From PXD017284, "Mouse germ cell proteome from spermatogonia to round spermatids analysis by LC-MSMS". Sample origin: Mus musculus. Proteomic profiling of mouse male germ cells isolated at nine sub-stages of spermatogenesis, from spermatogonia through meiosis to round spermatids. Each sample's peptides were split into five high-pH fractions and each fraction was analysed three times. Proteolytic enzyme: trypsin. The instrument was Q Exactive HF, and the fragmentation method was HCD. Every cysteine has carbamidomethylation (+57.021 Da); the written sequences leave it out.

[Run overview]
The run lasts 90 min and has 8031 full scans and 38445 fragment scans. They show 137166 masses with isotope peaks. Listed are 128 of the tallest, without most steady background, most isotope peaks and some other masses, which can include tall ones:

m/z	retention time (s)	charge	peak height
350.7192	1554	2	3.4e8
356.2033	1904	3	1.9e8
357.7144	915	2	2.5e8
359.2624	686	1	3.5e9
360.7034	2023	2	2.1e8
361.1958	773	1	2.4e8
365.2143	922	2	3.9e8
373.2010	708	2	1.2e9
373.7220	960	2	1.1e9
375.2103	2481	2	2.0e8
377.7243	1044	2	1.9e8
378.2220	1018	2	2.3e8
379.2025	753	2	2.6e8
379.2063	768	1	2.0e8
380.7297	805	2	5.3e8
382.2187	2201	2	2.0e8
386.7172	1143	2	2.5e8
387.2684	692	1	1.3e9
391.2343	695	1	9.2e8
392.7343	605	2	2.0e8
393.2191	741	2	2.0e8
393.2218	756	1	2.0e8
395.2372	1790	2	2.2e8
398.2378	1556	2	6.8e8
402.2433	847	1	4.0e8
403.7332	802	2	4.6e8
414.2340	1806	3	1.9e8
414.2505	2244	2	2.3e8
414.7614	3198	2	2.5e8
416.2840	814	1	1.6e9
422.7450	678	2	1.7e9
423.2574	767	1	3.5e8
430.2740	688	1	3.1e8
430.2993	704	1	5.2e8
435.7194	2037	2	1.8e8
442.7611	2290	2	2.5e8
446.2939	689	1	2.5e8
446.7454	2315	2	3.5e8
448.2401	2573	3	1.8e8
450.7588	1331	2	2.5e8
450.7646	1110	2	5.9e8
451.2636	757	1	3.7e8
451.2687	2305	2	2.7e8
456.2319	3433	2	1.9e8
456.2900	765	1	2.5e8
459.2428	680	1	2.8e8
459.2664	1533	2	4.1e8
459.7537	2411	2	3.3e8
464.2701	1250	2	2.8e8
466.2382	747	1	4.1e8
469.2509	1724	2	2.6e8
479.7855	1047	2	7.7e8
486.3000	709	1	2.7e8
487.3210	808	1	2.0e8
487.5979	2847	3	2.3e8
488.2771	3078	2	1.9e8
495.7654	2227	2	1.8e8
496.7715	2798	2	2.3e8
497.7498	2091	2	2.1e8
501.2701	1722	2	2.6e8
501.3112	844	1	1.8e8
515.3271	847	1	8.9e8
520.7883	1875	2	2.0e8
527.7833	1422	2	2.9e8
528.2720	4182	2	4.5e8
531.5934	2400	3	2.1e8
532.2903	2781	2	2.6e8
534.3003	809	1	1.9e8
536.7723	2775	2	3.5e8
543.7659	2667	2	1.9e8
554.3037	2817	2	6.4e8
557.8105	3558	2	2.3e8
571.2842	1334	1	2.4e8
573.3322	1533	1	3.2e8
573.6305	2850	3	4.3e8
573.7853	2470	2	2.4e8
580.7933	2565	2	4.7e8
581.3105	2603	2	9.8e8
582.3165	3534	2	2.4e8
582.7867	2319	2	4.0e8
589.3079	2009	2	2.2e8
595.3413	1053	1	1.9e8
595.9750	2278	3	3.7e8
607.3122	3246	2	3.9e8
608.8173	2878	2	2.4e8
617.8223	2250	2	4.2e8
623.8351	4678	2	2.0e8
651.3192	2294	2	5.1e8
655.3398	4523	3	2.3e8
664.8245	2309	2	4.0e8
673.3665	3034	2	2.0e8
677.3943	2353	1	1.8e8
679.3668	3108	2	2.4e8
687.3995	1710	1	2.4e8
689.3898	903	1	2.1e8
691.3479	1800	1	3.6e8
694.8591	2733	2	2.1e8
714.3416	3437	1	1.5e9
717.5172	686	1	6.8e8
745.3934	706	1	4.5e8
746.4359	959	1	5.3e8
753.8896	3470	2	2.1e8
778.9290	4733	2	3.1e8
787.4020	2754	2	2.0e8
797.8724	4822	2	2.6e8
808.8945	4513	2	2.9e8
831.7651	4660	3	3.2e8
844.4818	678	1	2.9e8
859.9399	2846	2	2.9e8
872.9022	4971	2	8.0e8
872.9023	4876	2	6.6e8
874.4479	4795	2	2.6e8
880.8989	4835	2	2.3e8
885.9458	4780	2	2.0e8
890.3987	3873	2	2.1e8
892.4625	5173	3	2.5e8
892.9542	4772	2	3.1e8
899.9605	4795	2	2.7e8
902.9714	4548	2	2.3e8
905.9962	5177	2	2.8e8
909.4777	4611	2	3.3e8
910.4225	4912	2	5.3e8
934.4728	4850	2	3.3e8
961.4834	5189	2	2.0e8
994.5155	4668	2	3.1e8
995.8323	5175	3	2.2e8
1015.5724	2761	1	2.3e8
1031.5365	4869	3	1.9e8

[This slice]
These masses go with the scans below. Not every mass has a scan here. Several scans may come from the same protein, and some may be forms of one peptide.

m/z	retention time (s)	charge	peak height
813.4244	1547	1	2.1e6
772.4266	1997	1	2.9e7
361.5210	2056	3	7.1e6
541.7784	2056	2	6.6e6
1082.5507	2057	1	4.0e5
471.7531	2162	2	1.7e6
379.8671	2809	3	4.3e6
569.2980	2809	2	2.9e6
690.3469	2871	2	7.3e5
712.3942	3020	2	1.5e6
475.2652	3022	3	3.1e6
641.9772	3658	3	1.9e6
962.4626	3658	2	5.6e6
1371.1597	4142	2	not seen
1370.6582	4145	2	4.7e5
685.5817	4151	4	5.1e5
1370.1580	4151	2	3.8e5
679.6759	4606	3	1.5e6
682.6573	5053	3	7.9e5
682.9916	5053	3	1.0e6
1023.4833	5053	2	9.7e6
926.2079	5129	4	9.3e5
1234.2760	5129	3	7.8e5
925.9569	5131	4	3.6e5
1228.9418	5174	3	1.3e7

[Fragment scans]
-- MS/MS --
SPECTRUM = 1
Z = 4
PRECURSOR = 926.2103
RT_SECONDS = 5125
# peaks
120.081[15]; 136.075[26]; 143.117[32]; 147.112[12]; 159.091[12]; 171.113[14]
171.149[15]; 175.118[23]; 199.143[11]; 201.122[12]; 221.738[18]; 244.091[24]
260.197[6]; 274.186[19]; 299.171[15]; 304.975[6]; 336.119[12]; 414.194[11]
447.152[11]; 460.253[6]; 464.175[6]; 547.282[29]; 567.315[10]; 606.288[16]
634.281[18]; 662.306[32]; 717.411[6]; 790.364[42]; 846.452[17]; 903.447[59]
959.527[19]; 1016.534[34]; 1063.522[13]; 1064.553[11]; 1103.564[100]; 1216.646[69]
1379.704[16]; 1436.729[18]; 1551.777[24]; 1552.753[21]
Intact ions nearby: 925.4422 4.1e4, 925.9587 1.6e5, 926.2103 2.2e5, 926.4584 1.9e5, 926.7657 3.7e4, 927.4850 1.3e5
Peak labels: y1 = 147.11, y2 = 260.20, y6 = 717.41, y7 = 846.45, y8 = 959.53, y19²⁺ = 1063.52, b2 = 199.14, a2 = 171.15, imm Y = 136.08
Interpretation: VVDNPIYLSDM[+15.9949]GAALTGAESHELQDVLEETNILK selected as M+1
Match confidence: uncertain
Source protein: Lon protease homolog, mitochondrial (Lonp1, Q8CGK3), if the peptide is right

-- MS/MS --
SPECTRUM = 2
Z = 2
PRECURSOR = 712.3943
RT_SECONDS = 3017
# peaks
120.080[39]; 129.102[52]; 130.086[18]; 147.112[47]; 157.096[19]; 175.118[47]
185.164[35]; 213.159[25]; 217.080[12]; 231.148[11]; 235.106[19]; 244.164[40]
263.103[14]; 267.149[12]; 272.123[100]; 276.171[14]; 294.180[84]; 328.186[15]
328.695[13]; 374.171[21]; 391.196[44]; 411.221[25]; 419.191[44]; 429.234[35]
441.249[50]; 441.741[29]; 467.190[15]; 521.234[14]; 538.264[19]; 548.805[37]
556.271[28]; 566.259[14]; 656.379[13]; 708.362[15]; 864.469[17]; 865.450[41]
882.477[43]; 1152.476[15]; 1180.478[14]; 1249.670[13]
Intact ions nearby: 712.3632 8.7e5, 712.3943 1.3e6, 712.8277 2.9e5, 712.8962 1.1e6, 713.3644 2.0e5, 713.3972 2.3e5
Peak labels: y1 = 175.12, y5 = 656.38, y7 = 882.48, y7²⁺ = 441.74, y9²⁺ = 548.81, b2 = 213.16, b3 = 328.19, b4 = 429.23, b11 = 1249.67, y7-H2O = 864.47, b4-H2O = 411.22, a2 = 185.16, internal PEPLRD = 708.36
Interpretation: VIDTIPEPLRDR
Match confidence: secure
Source protein: Lon protease homolog, mitochondrial (Lonp1, Q8CGK3)

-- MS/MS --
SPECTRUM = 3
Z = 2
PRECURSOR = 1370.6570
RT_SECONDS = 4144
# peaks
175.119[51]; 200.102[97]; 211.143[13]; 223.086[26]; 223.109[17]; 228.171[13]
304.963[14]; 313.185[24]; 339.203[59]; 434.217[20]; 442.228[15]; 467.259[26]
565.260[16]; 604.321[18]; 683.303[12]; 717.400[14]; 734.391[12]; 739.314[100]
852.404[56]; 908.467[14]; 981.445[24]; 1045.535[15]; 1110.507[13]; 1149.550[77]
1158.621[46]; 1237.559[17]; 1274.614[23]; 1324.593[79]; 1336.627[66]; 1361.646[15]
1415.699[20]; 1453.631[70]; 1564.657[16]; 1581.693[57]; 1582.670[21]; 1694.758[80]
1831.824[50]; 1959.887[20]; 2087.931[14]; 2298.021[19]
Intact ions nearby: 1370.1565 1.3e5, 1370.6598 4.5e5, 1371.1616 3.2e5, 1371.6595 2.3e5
Peak labels: y1 = 175.12, y3 = 434.22, y4 = 565.26, y6 = 739.31, y7 = 852.40, y8 = 981.45, y10 = 1237.56, y11 = 1324.59, y12 = 1453.63, y13 = 1581.69, y14 = 1694.76, y15 = 1831.82, y16 = 1959.89, y17 = 2087.93, y19²⁺ = 1149.55, b2 = 200.10, b3 = 313.19, b4 = 442.23, b8 = 908.47, b9 = 1045.54, b10 = 1158.62, y13-NH3 = 1564.66, precursor-NH3²⁺ = 1361.65, internal PL = 211.14, internal PLQ = 339.20, internal PLQQ = 467.26, internal PLQQH = 604.32, internal PLQQHL = 717.40
Interpretation: AQLEPLQQHLQESQQEISSMQMR selected as M+1
Match confidence: secure
Source protein: Epidermal growth factor receptor substrate 15 (Eps15, P42567)

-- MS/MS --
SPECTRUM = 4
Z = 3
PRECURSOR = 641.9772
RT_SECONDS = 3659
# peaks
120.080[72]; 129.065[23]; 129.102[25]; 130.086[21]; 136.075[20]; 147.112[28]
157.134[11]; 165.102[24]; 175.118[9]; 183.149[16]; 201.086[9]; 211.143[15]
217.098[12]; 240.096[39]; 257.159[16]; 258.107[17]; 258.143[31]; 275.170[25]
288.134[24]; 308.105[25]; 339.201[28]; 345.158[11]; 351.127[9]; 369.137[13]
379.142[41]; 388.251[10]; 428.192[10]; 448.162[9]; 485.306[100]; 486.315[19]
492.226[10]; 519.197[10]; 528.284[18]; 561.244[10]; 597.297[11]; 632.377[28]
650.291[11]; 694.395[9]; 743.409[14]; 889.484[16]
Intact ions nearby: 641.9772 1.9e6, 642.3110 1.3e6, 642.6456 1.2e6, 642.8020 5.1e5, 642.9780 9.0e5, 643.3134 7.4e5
Peak labels: y1 = 147.11, y2 = 275.17, y3 = 388.25, y4 = 485.31, y5 = 632.38, b2 = 308.11, b3 = 379.14, b4 = 492.23, b6 = 650.29, y1-H2O = 129.10, y1-NH3 = 130.09, y2-H2O = 257.16, y2-NH3 = 258.14, y6-NH3 = 743.41, b5-H2O = 561.24, internal PL-CO = 183.15, internal AE = 201.09, internal PL = 211.14, internal EQ-H2O = 240.10, internal EQ = 258.11, internal PLQ = 339.20, internal CAL = 345.16, imm F = 120.08
Interpretation: FCALSAEQQEQFPLQK
Match confidence: secure
Source protein: Inactive peptidyl-prolyl cis-trans isomerase FKBP6 (Fkbp6, Q91XW8)

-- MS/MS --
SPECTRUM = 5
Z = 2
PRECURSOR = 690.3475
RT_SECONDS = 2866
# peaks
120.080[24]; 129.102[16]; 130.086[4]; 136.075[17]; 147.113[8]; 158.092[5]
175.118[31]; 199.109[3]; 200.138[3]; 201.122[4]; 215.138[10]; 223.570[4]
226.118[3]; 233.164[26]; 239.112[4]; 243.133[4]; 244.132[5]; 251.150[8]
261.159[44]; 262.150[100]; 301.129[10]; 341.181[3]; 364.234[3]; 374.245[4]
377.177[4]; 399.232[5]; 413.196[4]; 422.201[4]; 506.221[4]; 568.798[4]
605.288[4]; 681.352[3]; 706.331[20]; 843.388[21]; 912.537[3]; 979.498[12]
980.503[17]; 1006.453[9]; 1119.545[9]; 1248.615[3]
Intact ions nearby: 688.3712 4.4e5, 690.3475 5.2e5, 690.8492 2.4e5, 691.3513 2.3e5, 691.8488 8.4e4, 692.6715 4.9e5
Peak labels: y1 = 175.12, y2 = 262.15, y3 = 377.18, y4 = 506.22, y5 = 605.29, y6 = 706.33, y7 = 843.39, y7²⁺ = 422.20, y8 = 1006.45, y9 = 1119.55, b2 = 261.16, b3 = 374.25, y1-NH3 = 158.09, y7-H2O²⁺ = 413.20, y10-H2O = 1248.62, a2 = 233.16, precursor-H2O²⁺ = 681.35, internal TV = 201.12, internal HT = 239.11, internal YH = 301.13, imm F = 120.08, imm Y = 136.08
Interpretation: LFLYHTVEN[+0.9840]SR
Match confidence: secure
Source protein: Ribosomal oxygenase 1 (Riox1, Q9JJF3)

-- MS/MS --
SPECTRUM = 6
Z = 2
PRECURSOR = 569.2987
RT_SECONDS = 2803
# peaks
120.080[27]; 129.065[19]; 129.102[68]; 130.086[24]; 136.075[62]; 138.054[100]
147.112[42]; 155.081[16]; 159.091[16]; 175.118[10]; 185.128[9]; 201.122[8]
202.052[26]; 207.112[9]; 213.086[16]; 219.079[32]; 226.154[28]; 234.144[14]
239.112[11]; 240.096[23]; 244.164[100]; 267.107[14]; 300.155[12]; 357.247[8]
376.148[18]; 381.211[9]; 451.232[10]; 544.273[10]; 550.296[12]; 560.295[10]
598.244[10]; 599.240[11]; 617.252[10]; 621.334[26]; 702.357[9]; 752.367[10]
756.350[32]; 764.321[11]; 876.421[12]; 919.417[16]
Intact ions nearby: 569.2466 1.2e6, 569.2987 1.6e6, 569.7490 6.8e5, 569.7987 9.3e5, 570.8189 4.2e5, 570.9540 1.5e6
Peak labels: y1 = 147.11, y2 = 244.16, y3 = 357.25, y1-H2O = 129.10, y1-NH3 = 130.09, y2-H2O = 226.15, b5-NH3 = 617.25, b6-NH3 = 764.32, b7-H2O = 876.42, precursor-H2O²⁺ = 560.30, imm F = 120.08
Interpretation: QDDKFFLPK
Match confidence: probable
Source protein: Insulin-degrading enzyme (Ide, Q9JHR7)

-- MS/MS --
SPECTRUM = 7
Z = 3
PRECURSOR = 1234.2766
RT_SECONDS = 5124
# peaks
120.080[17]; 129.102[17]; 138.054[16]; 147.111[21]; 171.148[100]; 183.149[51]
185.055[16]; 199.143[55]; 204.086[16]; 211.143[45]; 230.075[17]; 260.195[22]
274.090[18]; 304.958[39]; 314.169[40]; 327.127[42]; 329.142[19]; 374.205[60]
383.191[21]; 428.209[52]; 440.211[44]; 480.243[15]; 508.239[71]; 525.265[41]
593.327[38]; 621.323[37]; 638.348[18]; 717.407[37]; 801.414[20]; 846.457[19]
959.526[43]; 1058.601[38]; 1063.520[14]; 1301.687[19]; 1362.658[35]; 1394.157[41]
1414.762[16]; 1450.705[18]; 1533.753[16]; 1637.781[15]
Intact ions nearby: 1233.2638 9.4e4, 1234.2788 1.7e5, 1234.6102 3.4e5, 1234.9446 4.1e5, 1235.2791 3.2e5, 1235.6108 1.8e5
Peak labels: y1 = 147.11, y2 = 260.20, y6 = 717.41, y7 = 846.46, y8 = 959.53, y9 = 1058.60, y11 = 1301.69, y12 = 1414.76, y19²⁺ = 1063.52, y26²⁺ = 1394.16, y27²⁺ = 1450.71, b2 = 199.14, b3 = 314.17, b4 = 428.21, b5 = 525.27, b6 = 638.35, b7 = 801.41, y1-H2O = 129.10, b5-NH3 = 508.24, b6-NH3 = 621.32, b26-H2O²⁺ = 1362.66, a2 = 171.15, internal PI-CO = 183.15, internal PI = 211.14, internal DN = 230.08, internal DNP = 327.13, internal VDN = 329.14, internal PIY = 374.21, internal DNPI = 440.21
Interpretation: VVDNPIYLSDM[+15.9949]GAALTGAESHELQDVLEETNILK
Match confidence: probable
Source protein: Lon protease homolog, mitochondrial (Lonp1, Q8CGK3)

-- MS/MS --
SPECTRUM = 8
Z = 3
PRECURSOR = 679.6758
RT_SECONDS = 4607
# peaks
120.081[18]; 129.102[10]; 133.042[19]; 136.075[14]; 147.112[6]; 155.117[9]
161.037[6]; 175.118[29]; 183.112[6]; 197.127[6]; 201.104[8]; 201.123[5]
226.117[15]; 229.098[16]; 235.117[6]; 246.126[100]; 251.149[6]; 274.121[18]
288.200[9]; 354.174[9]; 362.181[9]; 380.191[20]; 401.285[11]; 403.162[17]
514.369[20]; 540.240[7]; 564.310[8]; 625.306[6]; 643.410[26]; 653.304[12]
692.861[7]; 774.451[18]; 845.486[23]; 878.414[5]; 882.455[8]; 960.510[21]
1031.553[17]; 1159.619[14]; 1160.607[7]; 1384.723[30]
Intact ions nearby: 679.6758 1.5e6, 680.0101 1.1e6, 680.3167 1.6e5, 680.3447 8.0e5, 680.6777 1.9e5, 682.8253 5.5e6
Peak labels: y1 = 175.12, y2 = 288.20, y3 = 401.29, y4 = 514.37, y5 = 643.41, y6 = 774.45, y7 = 845.49, y8 = 960.51, y9 = 1031.55, y12 = 1384.72, y12²⁺ = 692.86, y15²⁺ = 882.46, b2 = 274.12, b3 = 403.16, b5 = 653.30, b7 = 878.41, a1 = 133.04, a2 = 246.13, a5 = 625.31, internal PQ = 226.12, internal HP = 235.12, internal IH = 251.15, internal PQQ = 354.17, internal EIH-H2O = 362.18, internal EIH = 380.19, internal PQQAD = 540.24
Interpretation: CLEIHPQQADAMELLLR
Match confidence: secure
Source protein: Ribosomal oxygenase 1 (Riox1, Q9JJF3)

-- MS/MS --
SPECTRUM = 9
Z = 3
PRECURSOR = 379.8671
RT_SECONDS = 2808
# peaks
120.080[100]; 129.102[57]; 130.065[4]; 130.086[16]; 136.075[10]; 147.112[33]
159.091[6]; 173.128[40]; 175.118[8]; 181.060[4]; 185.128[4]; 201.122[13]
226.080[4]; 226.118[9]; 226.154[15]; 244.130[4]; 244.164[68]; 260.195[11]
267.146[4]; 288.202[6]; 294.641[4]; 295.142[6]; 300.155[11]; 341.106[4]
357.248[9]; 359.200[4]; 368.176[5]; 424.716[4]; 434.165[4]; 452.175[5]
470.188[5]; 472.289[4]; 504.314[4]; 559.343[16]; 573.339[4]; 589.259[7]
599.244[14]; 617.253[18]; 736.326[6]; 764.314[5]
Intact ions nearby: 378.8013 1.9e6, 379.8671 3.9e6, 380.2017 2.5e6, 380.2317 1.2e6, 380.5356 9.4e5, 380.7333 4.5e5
Same neutral mass as scan 6, in a different charge state and at about the same time. Recurring here: scan 6's y1, y2 and y3.
Peak labels: y1 = 147.11, y2 = 244.16, y3 = 357.25, y4 = 504.31, y1-H2O = 129.10, y1-NH3 = 130.09, y2-H2O = 226.15, b2-H2O = 226.08, b3-H2O = 341.11, b4-NH3 = 470.19, b5-NH3 = 617.25, b6-NH3 = 764.31, internal DK = 244.13, internal FF = 295.14, imm F = 120.08
Interpretation: QDDKFFLPK
Match confidence: secure
Source protein: Insulin-degrading enzyme (Ide, Q9JHR7)

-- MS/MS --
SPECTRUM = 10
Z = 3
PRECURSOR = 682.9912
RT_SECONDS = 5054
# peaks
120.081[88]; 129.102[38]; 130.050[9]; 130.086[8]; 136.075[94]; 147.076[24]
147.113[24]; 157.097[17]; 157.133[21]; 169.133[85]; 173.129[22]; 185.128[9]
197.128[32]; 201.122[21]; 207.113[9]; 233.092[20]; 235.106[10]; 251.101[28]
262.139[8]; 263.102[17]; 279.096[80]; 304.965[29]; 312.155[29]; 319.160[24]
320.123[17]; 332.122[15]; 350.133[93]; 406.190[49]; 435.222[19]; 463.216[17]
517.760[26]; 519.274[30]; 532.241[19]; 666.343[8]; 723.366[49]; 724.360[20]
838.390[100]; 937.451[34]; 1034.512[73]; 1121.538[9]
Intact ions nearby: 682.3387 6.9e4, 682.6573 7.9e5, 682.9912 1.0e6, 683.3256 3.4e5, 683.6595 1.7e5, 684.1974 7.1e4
Peak labels: y1 = 147.11, y2 = 262.14, y3 = 319.16, y4 = 406.19, y5 = 519.27, y6 = 666.34, y7 = 723.37, y8 = 838.39, y9 = 937.45, y10 = 1034.51, y10²⁺ = 517.76, y11 = 1121.54, b2 = 279.10, b3 = 350.13, b4 = 463.22, y1-H2O = 129.10, y1-NH3 = 130.09, b3-H2O = 332.12, a2 = 251.10, a4 = 435.22, internal AI-CO = 157.13, internal PV-CO = 169.13, internal SL-CO = 173.13, internal AI = 185.13, internal PV = 197.13, internal SL = 201.12, internal FD-CO = 235.11, internal FD = 263.10, internal PVD = 312.16, internal DGF = 320.12, imm F = 120.08, imm Y = 136.08
Interpretation: YDAIFDSLSPVDGFLSGDK selected as M+1
Match confidence: secure
Source protein: Epidermal growth factor receptor substrate 15 (Eps15, P42567)

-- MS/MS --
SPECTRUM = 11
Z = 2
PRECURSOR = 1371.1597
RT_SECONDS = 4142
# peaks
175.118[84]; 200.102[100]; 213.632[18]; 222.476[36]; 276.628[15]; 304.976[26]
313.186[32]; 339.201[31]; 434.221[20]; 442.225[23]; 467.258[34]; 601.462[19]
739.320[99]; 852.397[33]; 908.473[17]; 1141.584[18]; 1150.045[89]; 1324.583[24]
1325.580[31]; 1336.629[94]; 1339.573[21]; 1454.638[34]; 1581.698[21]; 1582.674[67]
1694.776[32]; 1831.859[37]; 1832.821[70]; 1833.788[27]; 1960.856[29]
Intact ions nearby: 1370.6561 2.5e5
Peak labels: y1 = 175.12, y3 = 434.22, y6 = 739.32, y7 = 852.40, y11 = 1324.58, y13 = 1581.70, y14 = 1694.78, y15 = 1831.86, b2 = 200.10, b3 = 313.19, b4 = 442.23, b8 = 908.47, b10-NH3 = 1141.58, internal PLQ = 339.20, internal PLQQ = 467.26, y11 13C = 1325.58
Interpretation: AQLEPLQQHLQESQQEISSMQMR selected as M+2
Match confidence: favoured
Other contenders: AQLEPLQQHLQESQQ[+0.9840]EISSMQMR selected as M+1 [outside chance]; AQLEPLQQHLQESQ[+0.9840]QEISSMQMR selected as M+1 [outside chance]
A deamidated peptide is hard to tell from a heavier isotope of the unmodified one.
Source protein: Epidermal growth factor receptor substrate 15 (Eps15, P42567)

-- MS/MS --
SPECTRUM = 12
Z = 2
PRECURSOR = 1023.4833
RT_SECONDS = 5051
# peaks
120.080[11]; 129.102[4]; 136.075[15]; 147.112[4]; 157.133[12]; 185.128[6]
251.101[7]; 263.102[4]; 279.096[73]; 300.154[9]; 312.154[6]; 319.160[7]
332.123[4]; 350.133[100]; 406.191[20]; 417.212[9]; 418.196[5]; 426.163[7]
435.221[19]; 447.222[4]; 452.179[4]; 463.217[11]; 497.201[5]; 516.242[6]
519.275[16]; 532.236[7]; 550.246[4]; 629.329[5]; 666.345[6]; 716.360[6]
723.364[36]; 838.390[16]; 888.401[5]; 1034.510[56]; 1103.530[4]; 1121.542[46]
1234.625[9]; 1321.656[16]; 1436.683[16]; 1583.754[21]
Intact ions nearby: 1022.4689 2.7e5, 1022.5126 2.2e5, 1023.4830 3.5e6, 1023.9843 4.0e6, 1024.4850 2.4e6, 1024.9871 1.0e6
Peak labels: y1 = 147.11, y3 = 319.16, y4 = 406.19, y5 = 519.28, y6 = 666.35, y7 = 723.36, y8 = 838.39, y10 = 1034.51, y11 = 1121.54, y12 = 1234.63, y13 = 1321.66, y14 = 1436.68, y15 = 1583.75, b2 = 279.10, b3 = 350.13, b4 = 463.22, y1-H2O = 129.10, y11-H2O = 1103.53, b3-H2O = 332.12, a2 = 251.10, a4 = 435.22, internal AI-CO = 157.13, internal AI = 185.13, internal FD = 263.10, internal DAI = 300.15, internal PVD = 312.15, internal DAIF = 447.22, internal PVDGF = 516.24, internal PVDGFL = 629.33, imm F = 120.08, imm Y = 136.08
Interpretation: YDAIFDSLSPVDGFLSGDK
Match confidence: secure
Source protein: Epidermal growth factor receptor substrate 15 (Eps15, P42567)

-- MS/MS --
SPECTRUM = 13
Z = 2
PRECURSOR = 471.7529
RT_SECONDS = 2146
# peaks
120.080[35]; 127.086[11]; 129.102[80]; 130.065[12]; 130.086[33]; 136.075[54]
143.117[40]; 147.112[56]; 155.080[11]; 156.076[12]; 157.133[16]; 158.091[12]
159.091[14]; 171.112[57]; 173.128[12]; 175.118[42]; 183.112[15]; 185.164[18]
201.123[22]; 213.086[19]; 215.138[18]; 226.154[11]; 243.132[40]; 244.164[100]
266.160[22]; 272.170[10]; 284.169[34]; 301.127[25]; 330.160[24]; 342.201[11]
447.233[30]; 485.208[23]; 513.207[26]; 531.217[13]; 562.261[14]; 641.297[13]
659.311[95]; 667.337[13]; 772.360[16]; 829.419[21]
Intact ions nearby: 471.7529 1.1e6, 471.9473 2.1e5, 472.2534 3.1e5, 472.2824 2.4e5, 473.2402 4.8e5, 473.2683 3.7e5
Peak labels: y1 = 147.11, y2 = 284.17, y3 = 447.23, y4 = 562.26, y5 = 659.31, y5²⁺ = 330.16, y7 = 829.42, b2 = 171.11, y1-H2O = 129.10, y1-NH3 = 130.09, y2-H2O = 266.16, y5-H2O = 641.30, a2 = 143.12, internal PD = 213.09, internal YH = 301.13, internal PDYH = 513.21, imm Y = 136.08
Interpretation: LGLPDYHK
Match confidence: secure
Source protein: Bromodomain-containing protein 2 (Brd2, Q7JJ13)

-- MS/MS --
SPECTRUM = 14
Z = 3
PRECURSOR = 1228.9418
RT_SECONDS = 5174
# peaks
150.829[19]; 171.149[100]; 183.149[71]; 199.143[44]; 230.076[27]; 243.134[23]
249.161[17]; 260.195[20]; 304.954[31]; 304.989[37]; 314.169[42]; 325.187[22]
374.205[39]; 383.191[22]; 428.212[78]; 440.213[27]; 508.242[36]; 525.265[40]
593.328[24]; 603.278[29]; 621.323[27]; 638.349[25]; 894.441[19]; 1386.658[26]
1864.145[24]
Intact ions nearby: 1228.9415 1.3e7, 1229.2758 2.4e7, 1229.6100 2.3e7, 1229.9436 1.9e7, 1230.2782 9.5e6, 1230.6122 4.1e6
Relative to scan 7, the neutral mass is about 16.00 Da lighter. Shared peaks include that scan's b2, b3, b4, b5, b6 and y2.
Peak labels: y2 = 260.20, b2 = 199.14, b3 = 314.17, b4 = 428.21, b5 = 525.27, b6 = 638.35, b5-NH3 = 508.24, b6-NH3 = 621.32, a2 = 171.15, internal DN = 230.08, internal EL = 243.13, internal NPI = 325.19, internal PIY = 374.21, internal DNPI = 440.21
Interpretation: VVDNPIYLSDMGAALTGAESHELQDVLEETNILK
Match confidence: uncertain
Source protein: Lon protease homolog, mitochondrial (Lonp1, Q8CGK3), if the peptide is right

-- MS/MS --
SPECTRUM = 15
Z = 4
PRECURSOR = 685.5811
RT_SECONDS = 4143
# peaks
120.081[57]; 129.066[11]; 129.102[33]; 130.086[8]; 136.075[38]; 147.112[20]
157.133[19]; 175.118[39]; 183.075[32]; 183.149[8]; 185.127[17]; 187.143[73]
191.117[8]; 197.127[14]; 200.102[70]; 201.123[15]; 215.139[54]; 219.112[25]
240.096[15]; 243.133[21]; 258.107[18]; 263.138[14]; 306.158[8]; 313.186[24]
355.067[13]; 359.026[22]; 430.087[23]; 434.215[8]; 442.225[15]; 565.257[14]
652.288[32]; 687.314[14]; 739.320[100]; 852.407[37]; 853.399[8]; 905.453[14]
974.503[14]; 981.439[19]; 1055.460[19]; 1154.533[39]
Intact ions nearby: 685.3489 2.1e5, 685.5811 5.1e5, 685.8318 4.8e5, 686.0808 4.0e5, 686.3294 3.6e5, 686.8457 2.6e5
Peak labels: y1 = 175.12, y2 = 306.16, y3 = 434.22, y4 = 565.26, y5 = 652.29, y6 = 739.32, y7 = 852.41, y8 = 981.44, b2 = 200.10, b3 = 313.19, b4 = 442.23, b2-NH3 = 183.08
Interpretation: AQLEPLQQHLQESQQEISSMQMR
Match confidence: secure
Source protein: Epidermal growth factor receptor substrate 15 (Eps15, P42567)

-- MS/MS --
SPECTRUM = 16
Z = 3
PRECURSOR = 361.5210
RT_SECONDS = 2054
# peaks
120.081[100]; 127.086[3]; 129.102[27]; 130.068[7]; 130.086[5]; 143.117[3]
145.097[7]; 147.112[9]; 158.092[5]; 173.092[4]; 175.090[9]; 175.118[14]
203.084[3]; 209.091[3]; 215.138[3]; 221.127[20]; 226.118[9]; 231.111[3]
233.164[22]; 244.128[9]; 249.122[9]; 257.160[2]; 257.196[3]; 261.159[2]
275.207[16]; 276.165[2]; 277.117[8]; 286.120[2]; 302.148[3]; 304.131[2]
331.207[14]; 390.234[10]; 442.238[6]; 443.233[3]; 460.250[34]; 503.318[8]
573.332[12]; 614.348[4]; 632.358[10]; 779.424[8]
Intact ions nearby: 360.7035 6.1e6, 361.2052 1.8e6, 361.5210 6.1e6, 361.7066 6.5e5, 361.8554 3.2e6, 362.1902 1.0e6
Peak labels: y1 = 147.11, y2 = 275.21, y3 = 390.23, y4 = 503.32, y5 = 632.36, y6 = 779.42, b2 = 203.08, b3 = 304.13, y1-H2O = 129.10, y1-NH3 = 130.09, y2-H2O = 257.20, y5-H2O = 614.35, b3-H2O = 286.12, a2 = 175.09, internal AT-CO = 145.10, internal AT = 173.09, internal TF-CO = 221.13, internal TF-H2O = 231.11, internal DK = 244.13, internal TF = 249.12, internal FE = 277.12, imm F = 120.08
Interpretation: MATFEIDKK
Match confidence: secure
Source protein: Insulin-degrading enzyme (Ide, Q9JHR7)

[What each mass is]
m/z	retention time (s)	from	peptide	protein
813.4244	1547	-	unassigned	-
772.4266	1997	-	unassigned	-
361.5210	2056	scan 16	MATFEIDKK	Ide
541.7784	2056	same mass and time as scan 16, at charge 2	MATFEIDKK	Ide
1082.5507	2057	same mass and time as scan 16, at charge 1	MATFEIDKK	Ide
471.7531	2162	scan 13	LGLPDYHK	Brd2
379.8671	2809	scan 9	QDDKFFLPK	Ide
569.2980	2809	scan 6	QDDKFFLPK	Ide
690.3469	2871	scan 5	LFLYHTVEN[+0.9840]SR	Riox1
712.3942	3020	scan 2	VIDTIPEPLRDR	Lonp1
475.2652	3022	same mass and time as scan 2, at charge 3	VIDTIPEPLRDR	Lonp1
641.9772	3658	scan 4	FCALSAEQQEQFPLQK	Fkbp6
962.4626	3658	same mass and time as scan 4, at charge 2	FCALSAEQQEQFPLQK	Fkbp6
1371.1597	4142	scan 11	AQLEPLQQHLQESQQEISSMQMR selected as M+2 (uncertain)	Eps15
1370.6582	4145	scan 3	AQLEPLQQHLQESQQEISSMQMR selected as M+1	Eps15
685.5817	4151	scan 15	AQLEPLQQHLQESQQEISSMQMR	Eps15
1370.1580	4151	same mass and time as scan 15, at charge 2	AQLEPLQQHLQESQQEISSMQMR	Eps15
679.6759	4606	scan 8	CLEIHPQQADAMELLLR	Riox1
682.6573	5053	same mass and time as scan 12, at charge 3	YDAIFDSLSPVDGFLSGDK	Eps15
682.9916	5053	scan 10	YDAIFDSLSPVDGFLSGDK selected as M+1	Eps15
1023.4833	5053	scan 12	YDAIFDSLSPVDGFLSGDK	Eps15
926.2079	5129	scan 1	VVDNPIYLSDM[+15.9949]GAALTGAESHELQDVLEETNILK selected as M+1 (uncertain)	Lonp1, if the peptide is right
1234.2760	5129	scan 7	VVDNPIYLSDM[+15.9949]GAALTGAESHELQDVLEETNILK	Lonp1
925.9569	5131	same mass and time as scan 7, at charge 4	VVDNPIYLSDM[+15.9949]GAALTGAESHELQDVLEETNILK	Lonp1
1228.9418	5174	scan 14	VVDNPIYLSDMGAALTGAESHELQDVLEETNILK (uncertain)	Lonp1, if the peptide is right

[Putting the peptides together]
- Scans 2 and 7: 2 peptides of Lon protease homolog, mitochondrial (Lonp1, Q8CGK3). These scans cover residues 313-346 and 630-641 of its 949 residues. Scans 1 and 14 may belong here too.
- Scans 3, 10, 11, 12 and 15: 2 peptides of Epidermal growth factor receptor substrate 15 (Eps15, P42567). These scans cover residues 132-150 and 473-495 of its 897 residues.
- Scans 5 and 8: 2 peptides of Ribosomal oxygenase 1 (Riox1, Q9JJF3). These scans cover residues 527-537 and 546-562 of its 603 residues.
- Scans 6, 9 and 16: 2 peptides of Insulin-degrading enzyme (Ide, Q9JHR7). These scans cover residues 563-571 and 649-657 of its 1019 residues.